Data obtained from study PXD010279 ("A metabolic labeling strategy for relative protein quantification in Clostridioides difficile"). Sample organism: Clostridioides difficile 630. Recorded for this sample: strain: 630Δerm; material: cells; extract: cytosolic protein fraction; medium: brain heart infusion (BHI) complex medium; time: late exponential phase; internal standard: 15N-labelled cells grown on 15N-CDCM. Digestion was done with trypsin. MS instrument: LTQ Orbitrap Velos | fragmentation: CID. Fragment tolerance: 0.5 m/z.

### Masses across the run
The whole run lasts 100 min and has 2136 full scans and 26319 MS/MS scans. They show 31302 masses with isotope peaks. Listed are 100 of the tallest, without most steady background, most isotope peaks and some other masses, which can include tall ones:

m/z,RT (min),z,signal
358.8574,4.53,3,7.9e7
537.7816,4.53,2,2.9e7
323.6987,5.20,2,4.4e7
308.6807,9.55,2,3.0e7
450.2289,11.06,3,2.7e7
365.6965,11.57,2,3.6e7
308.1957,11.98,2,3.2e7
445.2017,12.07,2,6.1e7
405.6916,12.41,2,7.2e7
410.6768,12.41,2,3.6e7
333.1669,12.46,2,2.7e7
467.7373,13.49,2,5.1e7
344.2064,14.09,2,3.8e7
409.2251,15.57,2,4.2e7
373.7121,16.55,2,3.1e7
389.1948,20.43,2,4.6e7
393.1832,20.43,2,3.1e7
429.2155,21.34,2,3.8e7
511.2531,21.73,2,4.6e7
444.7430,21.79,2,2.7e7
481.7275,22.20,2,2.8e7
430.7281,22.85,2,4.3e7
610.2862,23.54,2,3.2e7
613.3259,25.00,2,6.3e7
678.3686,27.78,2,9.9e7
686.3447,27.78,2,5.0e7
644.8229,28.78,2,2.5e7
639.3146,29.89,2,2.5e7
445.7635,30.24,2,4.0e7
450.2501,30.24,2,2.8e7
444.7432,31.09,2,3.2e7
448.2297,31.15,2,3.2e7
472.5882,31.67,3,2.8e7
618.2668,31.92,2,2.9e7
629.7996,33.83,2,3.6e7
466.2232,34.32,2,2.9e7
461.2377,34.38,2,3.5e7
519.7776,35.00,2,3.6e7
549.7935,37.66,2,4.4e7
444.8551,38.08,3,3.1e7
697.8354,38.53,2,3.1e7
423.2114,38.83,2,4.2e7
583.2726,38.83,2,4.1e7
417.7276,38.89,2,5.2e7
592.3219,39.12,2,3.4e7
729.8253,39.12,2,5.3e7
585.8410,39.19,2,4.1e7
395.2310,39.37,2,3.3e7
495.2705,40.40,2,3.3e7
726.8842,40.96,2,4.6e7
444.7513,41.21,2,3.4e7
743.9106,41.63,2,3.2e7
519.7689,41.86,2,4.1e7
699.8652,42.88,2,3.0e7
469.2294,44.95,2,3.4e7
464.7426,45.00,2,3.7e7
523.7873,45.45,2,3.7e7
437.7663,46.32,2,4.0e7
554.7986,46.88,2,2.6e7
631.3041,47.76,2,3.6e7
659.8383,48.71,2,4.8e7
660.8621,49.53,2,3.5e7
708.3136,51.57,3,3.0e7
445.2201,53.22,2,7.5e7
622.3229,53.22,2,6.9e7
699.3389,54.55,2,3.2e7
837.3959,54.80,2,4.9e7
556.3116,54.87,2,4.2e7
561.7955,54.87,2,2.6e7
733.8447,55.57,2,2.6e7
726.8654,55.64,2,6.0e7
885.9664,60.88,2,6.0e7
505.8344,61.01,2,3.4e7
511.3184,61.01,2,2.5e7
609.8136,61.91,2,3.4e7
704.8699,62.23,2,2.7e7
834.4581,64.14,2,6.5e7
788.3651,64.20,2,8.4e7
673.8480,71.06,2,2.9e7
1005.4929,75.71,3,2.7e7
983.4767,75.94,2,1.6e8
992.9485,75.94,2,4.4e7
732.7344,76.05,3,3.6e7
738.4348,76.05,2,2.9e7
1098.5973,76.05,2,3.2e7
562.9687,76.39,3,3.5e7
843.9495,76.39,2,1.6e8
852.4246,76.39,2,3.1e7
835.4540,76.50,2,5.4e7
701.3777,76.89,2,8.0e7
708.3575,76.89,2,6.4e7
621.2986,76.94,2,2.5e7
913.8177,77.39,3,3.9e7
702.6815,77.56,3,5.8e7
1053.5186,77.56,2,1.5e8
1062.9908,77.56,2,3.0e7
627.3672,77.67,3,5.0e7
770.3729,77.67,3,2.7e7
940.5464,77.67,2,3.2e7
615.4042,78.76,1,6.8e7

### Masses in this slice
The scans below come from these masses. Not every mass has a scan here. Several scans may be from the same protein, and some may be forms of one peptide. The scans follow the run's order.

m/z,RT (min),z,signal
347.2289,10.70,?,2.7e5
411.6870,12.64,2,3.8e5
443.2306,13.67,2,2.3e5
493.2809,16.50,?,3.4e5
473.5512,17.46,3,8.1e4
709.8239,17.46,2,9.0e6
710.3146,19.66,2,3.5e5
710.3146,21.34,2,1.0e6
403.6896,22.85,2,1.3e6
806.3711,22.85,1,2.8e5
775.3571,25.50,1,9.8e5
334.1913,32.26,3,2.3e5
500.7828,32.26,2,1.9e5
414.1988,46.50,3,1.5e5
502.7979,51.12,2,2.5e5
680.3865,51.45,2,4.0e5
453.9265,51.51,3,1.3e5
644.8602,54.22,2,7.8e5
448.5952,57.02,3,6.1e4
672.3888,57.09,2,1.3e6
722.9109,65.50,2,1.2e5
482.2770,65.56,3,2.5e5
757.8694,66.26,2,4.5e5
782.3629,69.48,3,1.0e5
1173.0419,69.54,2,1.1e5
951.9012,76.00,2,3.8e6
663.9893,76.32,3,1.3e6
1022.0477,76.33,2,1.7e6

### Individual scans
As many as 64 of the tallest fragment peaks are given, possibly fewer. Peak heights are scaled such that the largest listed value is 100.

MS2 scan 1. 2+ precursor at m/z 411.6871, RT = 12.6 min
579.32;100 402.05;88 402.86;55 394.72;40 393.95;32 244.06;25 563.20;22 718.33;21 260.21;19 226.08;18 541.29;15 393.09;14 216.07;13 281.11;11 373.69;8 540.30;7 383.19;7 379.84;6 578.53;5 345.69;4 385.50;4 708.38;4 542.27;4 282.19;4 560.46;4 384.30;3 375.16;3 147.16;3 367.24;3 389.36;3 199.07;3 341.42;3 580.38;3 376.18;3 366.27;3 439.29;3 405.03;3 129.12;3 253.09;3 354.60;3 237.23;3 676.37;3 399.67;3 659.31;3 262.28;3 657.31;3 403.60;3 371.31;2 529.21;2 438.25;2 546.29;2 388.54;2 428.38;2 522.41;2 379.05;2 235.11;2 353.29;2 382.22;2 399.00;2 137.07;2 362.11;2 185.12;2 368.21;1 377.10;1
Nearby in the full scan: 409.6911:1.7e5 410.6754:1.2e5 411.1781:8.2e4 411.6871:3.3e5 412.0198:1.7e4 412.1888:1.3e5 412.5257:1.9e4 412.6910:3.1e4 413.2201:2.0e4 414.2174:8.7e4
First choice: NEGM[+15.9949]DLK
Certainty: 99%
Peak labels: y5 579.32, b2 244.06, b5 563.20, y2 260.21, b2-H2O 226.08, a2 216.07, y5-H2O^2 281.11, y6 708.38, y3 375.16, y1 147.16, y5 iso1 580.38, y1-H2O 129.12, b6 676.37, b6-NH3 659.31

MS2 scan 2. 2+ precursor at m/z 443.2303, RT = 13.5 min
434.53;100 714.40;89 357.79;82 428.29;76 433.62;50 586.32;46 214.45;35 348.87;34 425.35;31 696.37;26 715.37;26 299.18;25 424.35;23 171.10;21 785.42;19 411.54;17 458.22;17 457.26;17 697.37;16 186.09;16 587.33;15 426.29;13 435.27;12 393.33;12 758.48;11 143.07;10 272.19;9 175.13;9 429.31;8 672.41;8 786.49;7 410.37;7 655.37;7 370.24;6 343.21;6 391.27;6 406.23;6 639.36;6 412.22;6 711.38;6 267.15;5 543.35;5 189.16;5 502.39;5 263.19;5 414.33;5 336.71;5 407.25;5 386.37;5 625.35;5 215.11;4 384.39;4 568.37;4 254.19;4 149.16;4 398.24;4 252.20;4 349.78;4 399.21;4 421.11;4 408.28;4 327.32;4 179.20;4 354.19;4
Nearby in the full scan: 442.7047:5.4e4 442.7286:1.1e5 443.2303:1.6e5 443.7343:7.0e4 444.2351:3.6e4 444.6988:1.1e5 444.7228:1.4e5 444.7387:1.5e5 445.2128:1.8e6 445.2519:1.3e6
First choice: NVEDPRR
Certainty: 70%
Peak labels: parent-H2O^2 434.53, y3 428.29, b4 458.22, a2 186.09, y4^2 272.19, y1 175.13, y3 iso1 429.31, y5 672.41, y3-H2O 410.37, y5-NH3 655.37, b3 343.21, b6 711.38, y4 543.35

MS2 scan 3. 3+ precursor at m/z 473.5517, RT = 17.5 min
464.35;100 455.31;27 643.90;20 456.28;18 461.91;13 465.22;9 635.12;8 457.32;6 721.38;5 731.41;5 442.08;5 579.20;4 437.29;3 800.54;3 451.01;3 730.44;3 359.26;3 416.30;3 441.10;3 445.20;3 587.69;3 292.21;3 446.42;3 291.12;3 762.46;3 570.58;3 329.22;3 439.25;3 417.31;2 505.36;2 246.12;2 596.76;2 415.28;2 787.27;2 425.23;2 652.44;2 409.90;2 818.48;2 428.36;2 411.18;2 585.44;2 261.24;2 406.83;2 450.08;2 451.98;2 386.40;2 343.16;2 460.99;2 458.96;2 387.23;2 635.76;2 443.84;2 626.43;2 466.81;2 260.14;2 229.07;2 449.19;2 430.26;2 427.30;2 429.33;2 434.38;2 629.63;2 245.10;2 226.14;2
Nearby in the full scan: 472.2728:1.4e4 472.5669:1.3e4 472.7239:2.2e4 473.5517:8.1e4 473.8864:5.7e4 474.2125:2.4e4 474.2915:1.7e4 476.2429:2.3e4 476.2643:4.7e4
First choice: LIDNNSNKEEEN
Certainty: 99%
Peak labels: b11^2 643.90, b11-H2O^2 635.12, y6 762.46, y10^2 596.76, y7^2 425.23

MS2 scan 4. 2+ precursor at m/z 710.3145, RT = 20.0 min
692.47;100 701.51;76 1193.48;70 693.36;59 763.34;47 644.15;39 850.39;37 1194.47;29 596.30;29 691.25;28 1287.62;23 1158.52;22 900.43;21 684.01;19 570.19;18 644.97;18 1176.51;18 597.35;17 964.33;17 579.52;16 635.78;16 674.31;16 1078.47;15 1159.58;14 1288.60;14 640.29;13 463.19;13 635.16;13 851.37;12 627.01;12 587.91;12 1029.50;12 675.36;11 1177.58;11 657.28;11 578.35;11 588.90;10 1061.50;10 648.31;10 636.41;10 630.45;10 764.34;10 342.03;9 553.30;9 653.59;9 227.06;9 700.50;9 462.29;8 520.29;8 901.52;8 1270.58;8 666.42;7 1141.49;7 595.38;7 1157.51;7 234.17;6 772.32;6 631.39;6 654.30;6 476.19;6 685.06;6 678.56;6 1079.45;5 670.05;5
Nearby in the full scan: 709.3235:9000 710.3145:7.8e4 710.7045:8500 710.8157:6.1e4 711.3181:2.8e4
First choice: LIDNNSN[+0.9840]KEEEN
Certainty: 99%
Peak labels: parent-H2O^2 701.51, y10 1193.48, y6 763.34, y7 850.39, y10 iso1 1194.47, b11 1287.62, b10 1158.52, b8 900.43, b5 570.19, y8 964.33, y9 1078.47, b10 iso1 1159.58, b6-NH3 640.29, y7 iso1 851.37, b9 1029.50, b6 657.28, y5 648.31, y6 iso1 764.34, b5-NH3 553.30, b2 227.06, y4 520.29, b8 iso1 901.52, b11-NH3 1270.58, b10-NH3 1141.49, b7 772.32, y9 iso1 1079.45

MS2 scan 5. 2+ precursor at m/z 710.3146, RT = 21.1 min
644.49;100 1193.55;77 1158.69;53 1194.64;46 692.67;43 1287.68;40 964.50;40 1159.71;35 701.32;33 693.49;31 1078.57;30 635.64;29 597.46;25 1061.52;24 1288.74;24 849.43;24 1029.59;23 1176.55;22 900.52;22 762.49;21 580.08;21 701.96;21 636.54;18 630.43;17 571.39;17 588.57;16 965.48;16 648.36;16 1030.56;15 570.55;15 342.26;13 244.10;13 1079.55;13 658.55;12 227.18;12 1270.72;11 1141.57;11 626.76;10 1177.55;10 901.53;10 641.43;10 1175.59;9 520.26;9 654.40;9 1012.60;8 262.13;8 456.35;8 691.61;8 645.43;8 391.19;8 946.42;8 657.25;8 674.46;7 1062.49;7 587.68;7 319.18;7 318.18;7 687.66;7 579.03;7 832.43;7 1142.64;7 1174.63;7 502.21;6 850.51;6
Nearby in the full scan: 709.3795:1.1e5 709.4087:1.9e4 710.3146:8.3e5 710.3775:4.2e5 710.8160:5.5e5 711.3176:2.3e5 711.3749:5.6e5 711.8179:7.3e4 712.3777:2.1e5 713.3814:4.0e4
Same precursor as scan 4. A modification may sit on another residue here, which would move the fragments between the two sites. Recurring here: scan 4's b9, b10, b11, y4, y5, y8, y9 and y10.
First choice: LIDNN[+0.9840]SNKEEEN
Certainty: 95%
Peak labels: b11^2 644.49, y10 1193.55, b10 1158.69, y10 iso1 1194.64, b11 1287.68, y8 964.50, b10 iso1 1159.71, parent-H2O^2 701.32, y9 1078.57, y10^2 597.46, y9-NH3 1061.52, b11 iso1 1288.74, y7 849.43, b9 1029.59, y10-NH3 1176.55, b8 900.52, y6 762.49, b10^2 580.08, a6 or y5-H2O 630.43, b5 571.39, y8 iso1 965.48, y5 648.36, b9 iso1 1030.56, b3 342.26, y2-H2O 244.10, y9 iso1 1079.55, b6 658.55, b2 227.18, b11-NH3 1270.72, b10-NH3 1141.57, y10-NH3 iso1 1177.55, b8 iso1 901.53, b6-NH3 641.43, y10-H2O 1175.59, y4 520.26, b9-NH3 1012.60, y2 262.13, b4 456.35, y3 391.19, y8-H2O 946.42, y9-NH3 iso1 1062.49, y7-NH3 832.43, b10-NH3 iso1 1142.64, y4-H2O 502.21, y7 iso1 850.51

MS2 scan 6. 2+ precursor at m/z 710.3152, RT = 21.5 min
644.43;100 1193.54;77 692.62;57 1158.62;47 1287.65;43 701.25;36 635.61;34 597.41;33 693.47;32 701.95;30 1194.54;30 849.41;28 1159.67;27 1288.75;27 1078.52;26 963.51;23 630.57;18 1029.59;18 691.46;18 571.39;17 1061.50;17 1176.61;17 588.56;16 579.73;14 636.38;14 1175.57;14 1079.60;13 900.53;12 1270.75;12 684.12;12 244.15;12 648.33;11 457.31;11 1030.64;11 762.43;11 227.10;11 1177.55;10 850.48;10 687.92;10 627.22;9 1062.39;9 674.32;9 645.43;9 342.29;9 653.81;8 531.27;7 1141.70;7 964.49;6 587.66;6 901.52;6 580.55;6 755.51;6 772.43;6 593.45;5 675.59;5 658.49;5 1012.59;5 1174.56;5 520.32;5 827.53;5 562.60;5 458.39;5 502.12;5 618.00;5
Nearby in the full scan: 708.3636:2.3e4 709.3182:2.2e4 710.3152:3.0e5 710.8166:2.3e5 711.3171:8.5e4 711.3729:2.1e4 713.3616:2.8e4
Same precursor as scan 5 and at about the same time. A modification may sit on another residue here, which would move the fragments between the two sites. Recurring here: scan 5's b11^2, y4, y5, y6, y7, y9, y10 and y10^2.
First choice: LIDN[+0.9840]NSNKEEEN
Certainty: 85%
Close rivals: LIDNN[+0.9840]SNKEEEN, probability 15%
Too few site-determining ions to place the modification firmly.
Peak labels, taking the likeliest candidate: b11^2 644.43, y10 1193.54, b10 1158.62, b11 1287.65, parent-H2O^2 701.25, y10^2 597.41, y10 iso1 1194.54, y7 849.41, b10 iso1 1159.67, b11 iso1 1288.75, y9 1078.52, y8 963.51, b9 1029.59, b5 571.39, y9-NH3 1061.50, y10-NH3 1176.61, y10-H2O 1175.57, y9 iso1 1079.60, b8 900.53, y2-H2O 244.15, y5 648.33, b4 457.31, b9 iso1 1030.64, y6 762.43, y10-NH3 iso1 1177.55, y7 iso1 850.48, y9-NH3 iso1 1062.39, b3 342.29, y11^2 653.81, b10-NH3 1141.70, y8 iso1 964.49, b8 iso1 901.52, b7-NH3 755.51, b7 772.43, b6 658.49, b9-NH3 1012.59, y4 520.32, b4 iso1 458.39

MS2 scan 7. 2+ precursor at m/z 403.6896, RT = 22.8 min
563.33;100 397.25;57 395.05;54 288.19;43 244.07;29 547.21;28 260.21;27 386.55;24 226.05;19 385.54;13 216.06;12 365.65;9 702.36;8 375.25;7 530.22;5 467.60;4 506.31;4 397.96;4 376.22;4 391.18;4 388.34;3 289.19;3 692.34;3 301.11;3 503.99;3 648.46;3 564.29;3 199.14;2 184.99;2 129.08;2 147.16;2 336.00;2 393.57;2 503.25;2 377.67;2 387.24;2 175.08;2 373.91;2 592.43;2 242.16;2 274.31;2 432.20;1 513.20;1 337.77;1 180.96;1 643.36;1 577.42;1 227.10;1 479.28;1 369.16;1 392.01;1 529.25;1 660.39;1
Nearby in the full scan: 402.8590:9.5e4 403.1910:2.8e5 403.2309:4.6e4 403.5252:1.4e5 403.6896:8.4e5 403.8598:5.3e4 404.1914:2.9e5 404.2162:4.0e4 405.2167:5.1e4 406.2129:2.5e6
Against scan 1, the neutral mass is about 16.00 Da lighter. Shared peaks include that scan's b2, y1, y2 and y3. Shifted by that mass: that scan's b5 to 547.21, y5 to 563.33, y6 to 692.34.
First choice: NEGMDLK
Certainty: 99%
Peak labels: y5 563.33, parent-H2O^2 395.05, b2 244.07, b5 547.21, y2 260.21, b2-H2O 226.05, a2 216.06, y3 375.25, b5-NH3 530.22, y4 506.31, y6 692.34, b3 301.11, y5 iso1 564.29, y1-H2O 129.08, y1 147.16

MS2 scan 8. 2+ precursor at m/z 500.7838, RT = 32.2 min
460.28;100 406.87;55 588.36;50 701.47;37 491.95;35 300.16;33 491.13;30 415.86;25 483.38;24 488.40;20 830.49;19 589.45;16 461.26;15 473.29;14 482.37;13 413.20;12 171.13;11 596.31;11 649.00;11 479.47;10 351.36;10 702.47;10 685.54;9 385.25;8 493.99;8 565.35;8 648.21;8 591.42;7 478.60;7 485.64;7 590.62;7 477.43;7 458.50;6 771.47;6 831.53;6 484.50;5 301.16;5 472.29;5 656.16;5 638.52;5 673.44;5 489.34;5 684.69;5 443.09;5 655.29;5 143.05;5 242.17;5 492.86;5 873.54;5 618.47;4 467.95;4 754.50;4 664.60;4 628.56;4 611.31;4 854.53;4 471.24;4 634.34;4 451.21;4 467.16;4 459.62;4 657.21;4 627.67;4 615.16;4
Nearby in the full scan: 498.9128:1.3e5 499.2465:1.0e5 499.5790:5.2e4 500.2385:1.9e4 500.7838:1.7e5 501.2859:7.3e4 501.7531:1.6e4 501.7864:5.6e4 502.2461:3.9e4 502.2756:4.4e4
First choice: GIEIKPGMR
Certainty: 99%
Peak labels: y4 460.28, y7-H2O^2 406.87, y5 588.36, y6 701.47, parent-H2O^2 491.95, b3 300.16, y7^2 415.86, y7 830.49, y5 iso1 589.45, y4 iso1 461.26, b4 413.20, b2 171.13, y6^2 351.36, y6 iso1 702.47, a4 385.25, y7 iso1 831.53, y8^2 472.29, b6 638.52, a2 143.05

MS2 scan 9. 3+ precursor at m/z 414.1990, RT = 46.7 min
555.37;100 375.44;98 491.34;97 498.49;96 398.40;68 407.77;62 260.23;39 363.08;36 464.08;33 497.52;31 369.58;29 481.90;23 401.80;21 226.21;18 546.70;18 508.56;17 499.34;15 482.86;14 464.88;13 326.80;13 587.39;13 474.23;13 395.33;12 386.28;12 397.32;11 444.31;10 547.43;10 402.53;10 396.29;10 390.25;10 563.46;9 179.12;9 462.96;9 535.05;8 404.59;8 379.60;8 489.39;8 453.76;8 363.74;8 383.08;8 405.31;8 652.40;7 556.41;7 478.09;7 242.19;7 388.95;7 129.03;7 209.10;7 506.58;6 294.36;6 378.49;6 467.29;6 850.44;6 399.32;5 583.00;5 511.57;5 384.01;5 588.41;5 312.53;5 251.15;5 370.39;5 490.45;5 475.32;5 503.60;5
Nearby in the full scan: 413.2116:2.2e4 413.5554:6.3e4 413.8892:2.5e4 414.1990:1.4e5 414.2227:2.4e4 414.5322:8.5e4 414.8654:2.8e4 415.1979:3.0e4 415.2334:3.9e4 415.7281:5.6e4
Compared with scan 7, the neutral mass is about 434.21 Da heavier. Recurring here: that scan's y2, y3 and y5.
First choice: MFRNEGMDLK
Certainty: 99%
Peak labels: y9^2 555.37, y3 375.44, b8^2 491.34, y2 260.23, y8^2 481.90, y5 563.46, y2-H2O 242.19, y1-H2O 129.03, a2 251.15

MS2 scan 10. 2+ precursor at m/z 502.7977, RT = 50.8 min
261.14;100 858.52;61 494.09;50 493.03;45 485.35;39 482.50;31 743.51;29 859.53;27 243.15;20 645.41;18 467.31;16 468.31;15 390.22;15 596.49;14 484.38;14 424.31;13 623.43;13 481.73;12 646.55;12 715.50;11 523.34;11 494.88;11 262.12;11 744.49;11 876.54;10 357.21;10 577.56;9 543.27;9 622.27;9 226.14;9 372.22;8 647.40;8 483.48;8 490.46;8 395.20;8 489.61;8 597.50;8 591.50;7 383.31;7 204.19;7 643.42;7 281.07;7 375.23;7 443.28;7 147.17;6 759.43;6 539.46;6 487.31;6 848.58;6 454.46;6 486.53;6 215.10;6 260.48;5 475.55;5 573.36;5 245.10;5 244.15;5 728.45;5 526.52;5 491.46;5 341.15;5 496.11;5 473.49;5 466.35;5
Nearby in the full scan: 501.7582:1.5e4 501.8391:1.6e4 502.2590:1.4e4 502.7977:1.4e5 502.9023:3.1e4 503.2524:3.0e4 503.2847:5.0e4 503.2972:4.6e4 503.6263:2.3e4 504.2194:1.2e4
First choice: RLIVGGFDK
Certainty: 99%
Peak labels: b8 858.52, parent-H2O^2 494.09, b4 482.50, b7 743.51, b8 iso1 859.53, b6 596.49, a7 715.50, y5 523.34, b7 iso1 744.49, y6 622.27, b4 iso1 483.48, b6 iso1 597.50, b3 383.31, y1 147.17, b5 539.46, y8 848.58, a4 454.46, y2-NH3 245.10, y4 466.35

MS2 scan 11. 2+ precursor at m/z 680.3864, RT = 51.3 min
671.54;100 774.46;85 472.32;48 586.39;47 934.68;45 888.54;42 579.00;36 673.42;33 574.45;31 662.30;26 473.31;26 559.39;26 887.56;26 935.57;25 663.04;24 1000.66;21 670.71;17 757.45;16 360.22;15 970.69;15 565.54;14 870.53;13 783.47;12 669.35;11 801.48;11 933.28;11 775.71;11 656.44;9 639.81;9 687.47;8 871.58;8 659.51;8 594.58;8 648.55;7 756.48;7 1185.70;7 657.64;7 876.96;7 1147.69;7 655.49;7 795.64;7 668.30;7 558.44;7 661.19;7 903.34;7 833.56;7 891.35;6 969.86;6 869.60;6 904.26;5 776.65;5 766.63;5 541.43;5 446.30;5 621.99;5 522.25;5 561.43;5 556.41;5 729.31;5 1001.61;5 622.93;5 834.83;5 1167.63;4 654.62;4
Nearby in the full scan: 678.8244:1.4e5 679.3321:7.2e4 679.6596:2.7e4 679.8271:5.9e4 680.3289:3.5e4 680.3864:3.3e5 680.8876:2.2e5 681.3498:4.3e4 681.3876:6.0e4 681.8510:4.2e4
First choice: VIM[+15.9949]LLTNSPSIR
Certainty: 99%
Peak labels: parent-H2O^2 671.54, y7 774.46, y4 472.32, b5 586.39, b8 888.54, y6 673.42, y10^2 574.45, b4 473.31, y5 559.39, y8 887.56, y9 1000.66, y7-NH3 757.45, b3 360.22, y10-H2O^2 565.54, b8-H2O or y8-NH3 870.53, b7-H2O 783.47, b7 801.48, y6-NH3 656.44, b6 687.47, a6 659.51, y7-H2O 756.48, b11 1185.70, y10 1147.69, y6-H2O 655.49, a5 558.44, y8-H2O 869.60, y5-H2O 541.43, y9 iso1 1001.61, b11-H2O 1167.63

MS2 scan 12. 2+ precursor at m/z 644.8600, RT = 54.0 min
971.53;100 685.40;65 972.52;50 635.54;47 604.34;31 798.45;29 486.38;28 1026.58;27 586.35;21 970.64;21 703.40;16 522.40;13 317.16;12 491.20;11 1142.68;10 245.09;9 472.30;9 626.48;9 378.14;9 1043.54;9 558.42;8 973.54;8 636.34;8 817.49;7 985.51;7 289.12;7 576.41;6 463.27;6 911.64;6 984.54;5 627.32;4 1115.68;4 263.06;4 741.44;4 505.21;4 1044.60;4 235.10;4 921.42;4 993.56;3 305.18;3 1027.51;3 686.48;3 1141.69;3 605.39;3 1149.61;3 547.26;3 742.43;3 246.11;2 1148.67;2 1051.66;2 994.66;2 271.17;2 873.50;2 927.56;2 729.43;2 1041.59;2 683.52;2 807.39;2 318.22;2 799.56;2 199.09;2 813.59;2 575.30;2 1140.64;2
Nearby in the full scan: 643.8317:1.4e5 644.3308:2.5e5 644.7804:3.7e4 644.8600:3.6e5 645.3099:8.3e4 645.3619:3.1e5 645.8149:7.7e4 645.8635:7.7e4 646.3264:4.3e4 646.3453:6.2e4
First choice: YVDLIVNPEVK
Certainty: 99%
Peak labels: y6 685.40, parent-H2O^2 635.54, b5 604.34, y7 798.45, y9 1026.58, y5 586.35, b6 703.40, b4 491.20, b10 1142.68, b2-H2O 245.09, y4 472.30, b3 378.14, b9 1043.54, b7 817.49, a5 576.41, a4 463.27, y8 911.64, b2 263.06, b9 iso1 1044.60, a2 235.10, y9 iso1 1027.51, y6 iso1 686.48, b5 iso1 605.39

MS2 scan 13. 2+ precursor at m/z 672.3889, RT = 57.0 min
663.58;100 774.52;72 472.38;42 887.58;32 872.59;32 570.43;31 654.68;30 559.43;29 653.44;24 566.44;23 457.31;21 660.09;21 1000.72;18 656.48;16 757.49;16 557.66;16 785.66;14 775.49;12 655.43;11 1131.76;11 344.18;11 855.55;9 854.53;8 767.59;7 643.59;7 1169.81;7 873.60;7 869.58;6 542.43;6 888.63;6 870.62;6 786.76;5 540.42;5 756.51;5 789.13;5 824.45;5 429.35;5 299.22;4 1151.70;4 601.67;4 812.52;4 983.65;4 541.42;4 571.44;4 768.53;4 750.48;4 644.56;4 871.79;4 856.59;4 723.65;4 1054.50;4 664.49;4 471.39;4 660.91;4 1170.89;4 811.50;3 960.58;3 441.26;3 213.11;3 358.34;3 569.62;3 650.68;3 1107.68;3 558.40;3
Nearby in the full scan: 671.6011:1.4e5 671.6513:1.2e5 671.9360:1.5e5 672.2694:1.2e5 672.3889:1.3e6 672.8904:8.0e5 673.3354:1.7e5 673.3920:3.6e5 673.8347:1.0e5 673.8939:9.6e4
Compared with scan 11, this peptide measures about 15.99 Da lighter. Recurring here: that scan's y4, y5, y7, y8 and y9. Shifted by that mass: scan 11's b3 to 344.18, b4 to 457.31, b5 to 570.43, b7 to 785.66, b8 to 872.59.
First choice: VIMLLTNSPSIR
Certainty: 99%
Peak labels: parent-H2O^2 663.58, y7 774.52, y4 472.38, y8 887.58, b8 872.59, b5 570.43, y5 559.43, b6-H2O 653.44, y10^2 566.44, b4 457.31, y9 1000.72, y6-NH3 656.48, y7-NH3 757.49, b7 785.66, y7 iso1 775.49, y10 1131.76, b3 344.18, b8-NH3 855.55, b8-H2O 854.53, b7-H2O 767.59, b11 1169.81, b8 iso1 873.60, y8-H2O 869.58, y8 iso1 888.63, b7 iso1 786.76, y7-H2O 756.51, a4 429.35, b11-H2O 1151.70, y9-NH3 983.65, b5 iso1 571.44, b8-NH3 iso1 856.59, b11 iso1 1170.89, b2 213.11, y3-NH3 358.34

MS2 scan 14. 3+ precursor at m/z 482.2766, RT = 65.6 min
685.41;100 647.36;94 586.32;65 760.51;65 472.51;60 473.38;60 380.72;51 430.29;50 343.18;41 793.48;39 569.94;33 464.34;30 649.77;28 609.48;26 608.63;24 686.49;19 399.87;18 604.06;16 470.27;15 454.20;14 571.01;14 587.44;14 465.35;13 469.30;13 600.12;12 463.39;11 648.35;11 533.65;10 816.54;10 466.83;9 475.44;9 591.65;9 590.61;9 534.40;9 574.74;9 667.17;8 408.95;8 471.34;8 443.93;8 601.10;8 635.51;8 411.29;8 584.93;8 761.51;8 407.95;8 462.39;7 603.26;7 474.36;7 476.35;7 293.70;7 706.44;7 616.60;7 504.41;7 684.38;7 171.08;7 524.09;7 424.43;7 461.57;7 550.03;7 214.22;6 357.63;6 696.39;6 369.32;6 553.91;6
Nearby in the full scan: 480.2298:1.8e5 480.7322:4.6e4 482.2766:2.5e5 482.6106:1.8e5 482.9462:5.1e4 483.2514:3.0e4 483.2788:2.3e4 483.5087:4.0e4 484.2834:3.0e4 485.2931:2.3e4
Relative to scan 12, this peptide measures about 156.10 Da heavier. Recurring here: that scan's y5 and y6. Moved by the same mass: that scan's b4 to 647.36 (b5 here), b5 to 760.51 (b6 here).
First choice: RYVDLIVNPEVK
Certainty: 99%
Peak labels: y6 685.41, b5 647.36, y5 586.32, b6 760.51, b6^2 380.72, b7^2 430.29, y6^2 343.18, b11^2 649.77, y6 iso1 686.49, y7^2 399.87, y5 iso1 587.44, b5 iso1 648.35, b6 iso1 761.51, y5^2 293.70

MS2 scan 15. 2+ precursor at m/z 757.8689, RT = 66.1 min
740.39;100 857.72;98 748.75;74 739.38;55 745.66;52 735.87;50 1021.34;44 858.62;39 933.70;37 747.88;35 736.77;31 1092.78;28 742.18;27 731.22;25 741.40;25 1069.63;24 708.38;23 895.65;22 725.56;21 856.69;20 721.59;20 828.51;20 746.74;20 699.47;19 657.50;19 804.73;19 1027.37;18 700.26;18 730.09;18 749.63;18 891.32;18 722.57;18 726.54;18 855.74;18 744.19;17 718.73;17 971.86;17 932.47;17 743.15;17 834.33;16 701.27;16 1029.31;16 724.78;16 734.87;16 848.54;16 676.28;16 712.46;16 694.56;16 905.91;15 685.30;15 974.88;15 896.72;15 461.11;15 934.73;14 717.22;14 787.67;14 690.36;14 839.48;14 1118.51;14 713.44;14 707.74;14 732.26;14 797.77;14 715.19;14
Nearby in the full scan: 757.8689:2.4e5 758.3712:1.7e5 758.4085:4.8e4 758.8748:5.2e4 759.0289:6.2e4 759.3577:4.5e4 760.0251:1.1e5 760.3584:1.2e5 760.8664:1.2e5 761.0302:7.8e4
First choice: none found

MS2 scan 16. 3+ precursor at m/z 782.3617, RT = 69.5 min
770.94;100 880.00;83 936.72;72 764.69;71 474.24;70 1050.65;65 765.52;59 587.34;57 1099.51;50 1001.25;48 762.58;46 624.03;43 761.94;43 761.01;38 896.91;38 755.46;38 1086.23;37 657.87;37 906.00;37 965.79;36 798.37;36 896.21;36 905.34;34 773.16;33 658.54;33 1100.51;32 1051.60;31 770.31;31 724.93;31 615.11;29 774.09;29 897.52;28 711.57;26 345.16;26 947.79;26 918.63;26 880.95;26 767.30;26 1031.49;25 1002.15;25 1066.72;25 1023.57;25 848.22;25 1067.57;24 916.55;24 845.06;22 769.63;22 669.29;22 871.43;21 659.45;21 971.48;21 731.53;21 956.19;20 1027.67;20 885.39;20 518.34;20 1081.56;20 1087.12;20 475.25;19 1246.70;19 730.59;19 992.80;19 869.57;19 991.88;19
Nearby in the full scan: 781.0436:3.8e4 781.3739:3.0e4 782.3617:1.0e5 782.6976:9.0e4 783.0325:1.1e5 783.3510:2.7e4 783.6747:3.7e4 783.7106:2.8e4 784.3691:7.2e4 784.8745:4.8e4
First choice: EYSGVDFSTINTDEEALEVAR
Certainty: 99%
Peak labels: b14-H2O^2 770.94, b16^2 880.00, b17^2 936.72, y4 474.24, b19^2 1050.65, y5 587.34, b10 1099.51, b18^2 1001.25, y11^2 624.03, b20^2 1086.23, b12^2 657.87, b7 798.37, y16^2 905.34, y6 658.54, b10 iso1 1100.51, y3 345.16, y9 1031.49, y15^2 848.22, y8 916.55, b8 885.39, y4 iso1 475.25, y11 1246.70

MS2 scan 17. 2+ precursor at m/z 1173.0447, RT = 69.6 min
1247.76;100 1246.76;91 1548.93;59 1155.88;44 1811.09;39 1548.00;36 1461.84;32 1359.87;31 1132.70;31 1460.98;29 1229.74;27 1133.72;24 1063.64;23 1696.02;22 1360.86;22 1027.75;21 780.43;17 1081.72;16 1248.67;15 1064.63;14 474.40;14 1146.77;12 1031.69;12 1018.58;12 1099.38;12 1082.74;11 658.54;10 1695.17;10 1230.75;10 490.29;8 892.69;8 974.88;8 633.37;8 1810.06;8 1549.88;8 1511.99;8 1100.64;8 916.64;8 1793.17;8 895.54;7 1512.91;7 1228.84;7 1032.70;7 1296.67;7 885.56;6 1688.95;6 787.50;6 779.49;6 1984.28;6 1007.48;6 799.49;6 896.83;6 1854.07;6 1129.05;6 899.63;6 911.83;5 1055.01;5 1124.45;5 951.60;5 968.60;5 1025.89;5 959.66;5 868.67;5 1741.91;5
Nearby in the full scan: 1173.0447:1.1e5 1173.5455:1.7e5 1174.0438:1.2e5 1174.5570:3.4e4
Same neutral mass as scan 16, at another charge and at about the same time. Shared peaks include that scan's b8, y4, y6, y8, y9 and y11.
First choice: EYSGVDFSTINTDEEALEVAR
Certainty: 99%
Peak labels: y11 1246.76, y14 1548.00, y13 iso1 1461.84, y12 1359.87, y10 1132.70, y13 1460.98, y11-NH3 1229.74, y10 iso1 1133.72, y12 iso1 1360.86, b7-H2O 780.43, b10-H2O 1081.72, y4 474.40, y9 1031.69, b10-H2O iso1 1082.74, y6 658.54, y15 1695.17, y11-NH3 iso1 1230.75, y18-H2O^2 974.88, b6-H2O 633.37, y16 1810.06, y8 916.64, y11-H2O 1228.84, y9 iso1 1032.70, b12-H2O 1296.67, b8 885.56, y7 787.50, b17-H2O 1854.07, y8-NH3 899.63, b9-H2O 968.60, b16-NH3 1741.91

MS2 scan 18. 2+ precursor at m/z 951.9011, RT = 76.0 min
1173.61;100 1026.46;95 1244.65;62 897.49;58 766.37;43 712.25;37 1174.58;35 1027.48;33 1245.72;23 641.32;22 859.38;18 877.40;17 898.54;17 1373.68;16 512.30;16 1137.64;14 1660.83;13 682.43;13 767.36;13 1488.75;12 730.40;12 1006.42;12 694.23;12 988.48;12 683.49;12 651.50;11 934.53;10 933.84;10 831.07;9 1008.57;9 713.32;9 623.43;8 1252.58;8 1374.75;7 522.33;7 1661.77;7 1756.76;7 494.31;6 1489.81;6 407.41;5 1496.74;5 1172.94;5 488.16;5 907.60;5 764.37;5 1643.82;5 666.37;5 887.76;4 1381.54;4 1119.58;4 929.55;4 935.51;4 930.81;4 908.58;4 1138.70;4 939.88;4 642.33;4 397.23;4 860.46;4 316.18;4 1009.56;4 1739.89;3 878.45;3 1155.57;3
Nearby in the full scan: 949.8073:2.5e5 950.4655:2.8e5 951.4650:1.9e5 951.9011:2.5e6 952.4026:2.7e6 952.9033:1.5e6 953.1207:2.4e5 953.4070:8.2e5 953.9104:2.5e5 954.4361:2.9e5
First choice: ELGDDEAFEMDEDFLK
Certainty: 99%
Peak labels: y9 1173.61, y8 1026.46, y10 1244.65, y7 897.49, y6 766.37, b7-H2O 712.25, y9 iso1 1174.58, y8 iso1 1027.48, y10 iso1 1245.72, b6-H2O 641.32, b8-H2O 859.38, b8 877.40, y7 iso1 898.54, y11 1373.68, b5-H2O 512.30, b10 1137.64, y14 1660.83, y6 iso1 767.36, y12 1488.75, b7 730.40, b9 1006.42, b9-H2O 988.48, y5 651.50, y14^2 831.07, y8-H2O 1008.57, b7-H2O iso1 713.32, b11 1252.58, y11 iso1 1374.75, y4 522.33, y14 iso1 1661.77, b15 1756.76, y12 iso1 1489.81, y3 407.41, b13 1496.74, y15^2 887.76, b12 1381.54, b10-H2O 1119.58, b10 iso1 1138.70, b4-H2O 397.23, b8 iso1 878.45, y9-H2O 1155.57

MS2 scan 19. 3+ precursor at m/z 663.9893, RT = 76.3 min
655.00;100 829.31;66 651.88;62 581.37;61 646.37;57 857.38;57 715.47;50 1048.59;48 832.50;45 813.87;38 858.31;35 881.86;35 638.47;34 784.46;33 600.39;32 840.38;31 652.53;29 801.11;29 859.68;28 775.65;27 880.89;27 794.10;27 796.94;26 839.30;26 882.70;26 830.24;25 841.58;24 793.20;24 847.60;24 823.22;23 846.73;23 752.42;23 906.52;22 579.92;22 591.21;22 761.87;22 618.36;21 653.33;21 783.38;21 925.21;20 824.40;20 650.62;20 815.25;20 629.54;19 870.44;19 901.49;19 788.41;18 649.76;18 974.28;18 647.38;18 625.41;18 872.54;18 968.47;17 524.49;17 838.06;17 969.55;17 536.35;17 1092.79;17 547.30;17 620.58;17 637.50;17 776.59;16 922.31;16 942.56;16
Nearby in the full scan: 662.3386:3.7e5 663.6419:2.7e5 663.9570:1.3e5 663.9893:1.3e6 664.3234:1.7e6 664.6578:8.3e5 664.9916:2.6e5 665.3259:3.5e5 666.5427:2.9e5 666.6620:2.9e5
First choice: WELANAFSELNDPIDQK
Certainty: 99%
Peak labels: b10^2 581.37, y6 715.47, b9 1048.59, b7 832.50, b11^2 638.47, y5 600.39, b14^2 801.11, y10^2 579.92, b8-H2O 901.49, y15^2 838.06, y9^2 536.35, y8 942.56

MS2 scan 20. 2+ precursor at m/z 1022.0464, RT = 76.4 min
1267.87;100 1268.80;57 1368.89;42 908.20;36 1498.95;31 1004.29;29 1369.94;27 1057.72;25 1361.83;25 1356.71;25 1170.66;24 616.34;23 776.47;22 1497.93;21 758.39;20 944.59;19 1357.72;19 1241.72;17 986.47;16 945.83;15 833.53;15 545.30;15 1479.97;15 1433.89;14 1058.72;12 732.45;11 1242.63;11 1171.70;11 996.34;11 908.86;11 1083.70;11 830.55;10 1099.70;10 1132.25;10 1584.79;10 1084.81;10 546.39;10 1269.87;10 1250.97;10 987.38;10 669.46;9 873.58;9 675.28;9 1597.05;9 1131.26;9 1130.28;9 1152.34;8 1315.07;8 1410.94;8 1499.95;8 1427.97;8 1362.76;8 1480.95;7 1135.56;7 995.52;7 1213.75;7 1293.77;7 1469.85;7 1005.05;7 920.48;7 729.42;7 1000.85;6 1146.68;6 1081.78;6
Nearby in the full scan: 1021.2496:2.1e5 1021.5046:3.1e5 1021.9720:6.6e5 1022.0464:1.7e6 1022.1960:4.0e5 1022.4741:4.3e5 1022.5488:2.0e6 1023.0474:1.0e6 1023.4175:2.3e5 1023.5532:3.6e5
First choice: GFLEVETPILNTIAGGANAR
Certainty: 99%
Peak labels: y13 1267.87, y13 iso1 1268.80, y14 1368.89, b14 1498.95, y14 iso1 1369.94, y11 1057.72, y12 1170.66, y7 616.34, b7 776.47, y15 1497.93, b7-H2O 758.39, y10 944.59, b9 986.47, y6 545.30, y11 iso1 1058.72, y12 iso1 1171.70, y9 830.55, b10 1099.70, b5 546.39, b9 iso1 987.38, b8 873.58, y16 1597.05, b13-NH3 1410.94, b14 iso1 1499.95, b13 1427.97, b11 1213.75, y8 729.42, b10-H2O 1081.78

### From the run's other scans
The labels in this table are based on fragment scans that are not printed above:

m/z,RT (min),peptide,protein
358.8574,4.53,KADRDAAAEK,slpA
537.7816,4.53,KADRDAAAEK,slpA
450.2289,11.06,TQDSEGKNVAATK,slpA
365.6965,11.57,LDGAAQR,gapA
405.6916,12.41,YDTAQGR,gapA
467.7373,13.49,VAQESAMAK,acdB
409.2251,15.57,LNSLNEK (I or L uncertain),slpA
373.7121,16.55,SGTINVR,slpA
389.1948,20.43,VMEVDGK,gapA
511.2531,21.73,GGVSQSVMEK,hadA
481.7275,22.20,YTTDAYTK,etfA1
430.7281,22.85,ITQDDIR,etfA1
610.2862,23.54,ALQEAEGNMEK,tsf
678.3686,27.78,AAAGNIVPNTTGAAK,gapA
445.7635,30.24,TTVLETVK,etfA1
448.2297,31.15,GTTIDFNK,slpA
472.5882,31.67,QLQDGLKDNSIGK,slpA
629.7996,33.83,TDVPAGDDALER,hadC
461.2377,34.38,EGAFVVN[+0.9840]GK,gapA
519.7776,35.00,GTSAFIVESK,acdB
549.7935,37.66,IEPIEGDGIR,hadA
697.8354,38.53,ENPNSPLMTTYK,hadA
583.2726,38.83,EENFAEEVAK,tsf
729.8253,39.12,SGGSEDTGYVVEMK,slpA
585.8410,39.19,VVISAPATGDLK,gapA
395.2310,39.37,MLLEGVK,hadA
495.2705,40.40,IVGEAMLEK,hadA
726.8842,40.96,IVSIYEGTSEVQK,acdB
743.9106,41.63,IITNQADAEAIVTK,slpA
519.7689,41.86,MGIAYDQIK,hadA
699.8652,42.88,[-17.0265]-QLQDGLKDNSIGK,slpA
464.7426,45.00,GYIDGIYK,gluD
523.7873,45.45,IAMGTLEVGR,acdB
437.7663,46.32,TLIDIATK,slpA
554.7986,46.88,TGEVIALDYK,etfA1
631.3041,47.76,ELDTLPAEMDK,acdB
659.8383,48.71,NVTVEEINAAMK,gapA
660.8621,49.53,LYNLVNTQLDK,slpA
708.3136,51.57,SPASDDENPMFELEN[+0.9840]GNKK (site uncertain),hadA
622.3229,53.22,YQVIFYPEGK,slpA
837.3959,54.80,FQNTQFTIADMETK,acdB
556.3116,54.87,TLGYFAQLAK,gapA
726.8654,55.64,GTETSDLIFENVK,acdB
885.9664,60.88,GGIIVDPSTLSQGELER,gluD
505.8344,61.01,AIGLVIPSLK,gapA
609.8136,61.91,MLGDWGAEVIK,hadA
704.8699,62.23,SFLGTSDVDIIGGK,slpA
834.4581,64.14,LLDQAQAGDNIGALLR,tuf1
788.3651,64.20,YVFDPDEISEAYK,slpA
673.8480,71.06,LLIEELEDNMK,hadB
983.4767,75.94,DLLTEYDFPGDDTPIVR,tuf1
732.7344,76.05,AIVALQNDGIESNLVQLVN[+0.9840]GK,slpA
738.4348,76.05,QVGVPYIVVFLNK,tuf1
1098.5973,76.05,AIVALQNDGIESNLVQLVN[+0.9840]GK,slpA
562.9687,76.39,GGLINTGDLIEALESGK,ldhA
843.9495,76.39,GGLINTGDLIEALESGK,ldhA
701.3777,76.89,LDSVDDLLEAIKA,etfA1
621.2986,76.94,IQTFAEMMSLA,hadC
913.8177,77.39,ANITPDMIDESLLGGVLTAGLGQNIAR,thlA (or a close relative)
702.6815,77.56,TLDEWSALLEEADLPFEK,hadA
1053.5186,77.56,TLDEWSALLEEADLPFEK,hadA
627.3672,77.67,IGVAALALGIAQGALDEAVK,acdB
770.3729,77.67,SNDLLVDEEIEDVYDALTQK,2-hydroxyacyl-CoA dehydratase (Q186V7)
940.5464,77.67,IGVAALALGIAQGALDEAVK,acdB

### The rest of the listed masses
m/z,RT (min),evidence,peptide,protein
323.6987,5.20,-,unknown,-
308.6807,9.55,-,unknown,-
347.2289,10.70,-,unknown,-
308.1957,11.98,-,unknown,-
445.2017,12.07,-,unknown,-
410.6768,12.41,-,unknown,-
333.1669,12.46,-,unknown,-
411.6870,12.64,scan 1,NEGM[+15.9949]DLK,lysS
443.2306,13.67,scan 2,NVEDPRR (uncertain),"lysS, if the peptide is right"
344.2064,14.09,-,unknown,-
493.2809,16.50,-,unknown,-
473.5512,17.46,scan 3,LIDNNSNKEEEN,lysS
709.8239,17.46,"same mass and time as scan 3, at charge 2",LIDNNSNKEEEN,lysS
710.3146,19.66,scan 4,LIDNNSN[+0.9840]KEEEN,lysS
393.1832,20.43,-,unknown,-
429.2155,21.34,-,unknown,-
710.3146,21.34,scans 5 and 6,LIDNN[+0.9840]SNKEEEN,lysS
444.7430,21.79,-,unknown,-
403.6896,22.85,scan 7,NEGMDLK,lysS
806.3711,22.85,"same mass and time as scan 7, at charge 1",NEGMDLK,lysS
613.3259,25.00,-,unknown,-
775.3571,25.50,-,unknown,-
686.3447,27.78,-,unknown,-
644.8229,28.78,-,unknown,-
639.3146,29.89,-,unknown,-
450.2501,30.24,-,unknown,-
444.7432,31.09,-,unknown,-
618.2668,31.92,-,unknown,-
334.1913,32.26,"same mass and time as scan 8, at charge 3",GIEIKPGMR,lysS
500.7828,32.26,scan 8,GIEIKPGMR,lysS
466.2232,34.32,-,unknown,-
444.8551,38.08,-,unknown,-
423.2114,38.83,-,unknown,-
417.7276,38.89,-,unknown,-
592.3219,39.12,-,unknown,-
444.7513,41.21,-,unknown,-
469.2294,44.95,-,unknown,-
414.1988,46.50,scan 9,MFRNEGMDLK,lysS
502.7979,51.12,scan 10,RLIVGGFDK,lysS
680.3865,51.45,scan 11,VIM[+15.9949]LLTNSPSIR,lysS
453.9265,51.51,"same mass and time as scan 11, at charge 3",VIM[+15.9949]LLTNSPSIR,lysS
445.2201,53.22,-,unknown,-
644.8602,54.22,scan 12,YVDLIVNPEVK,lysS
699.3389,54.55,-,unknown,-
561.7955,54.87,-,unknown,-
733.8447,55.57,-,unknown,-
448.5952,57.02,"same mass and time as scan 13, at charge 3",VIMLLTNSPSIR,lysS
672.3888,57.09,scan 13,VIMLLTNSPSIR,lysS
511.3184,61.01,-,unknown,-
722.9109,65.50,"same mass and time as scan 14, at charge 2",RYVDLIVNPEVK,lysS
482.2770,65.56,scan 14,RYVDLIVNPEVK,lysS
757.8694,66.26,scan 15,unknown,-
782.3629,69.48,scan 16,EYSGVDFSTINTDEEALEVAR,lysS
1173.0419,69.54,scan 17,EYSGVDFSTINTDEEALEVAR,lysS
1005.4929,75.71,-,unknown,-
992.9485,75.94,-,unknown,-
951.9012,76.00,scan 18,ELGDDEAFEMDEDFLK,lysS
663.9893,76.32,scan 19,WELANAFSELNDPIDQK,lysS
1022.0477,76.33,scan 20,GFLEVETPILNTIAGGANAR,lysS
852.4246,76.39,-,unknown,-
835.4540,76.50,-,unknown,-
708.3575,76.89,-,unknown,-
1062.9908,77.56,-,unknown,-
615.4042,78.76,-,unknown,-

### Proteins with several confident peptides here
- Scans 1, 3, 4, 5, 6, 7, 8, 9, 10, 11, 12, 13, 14, 16, 17, 18, 19 and 20: 12 peptides of Lysine--tRNA ligase (lysS, Q181F2). These scans cover residues 166-177, 198-217, 242-250, 257-266, 331-351, 354-362, 416-432, 443-458, 477-488 and 498-509 of its 509 residues. Scan 2 may belong here too.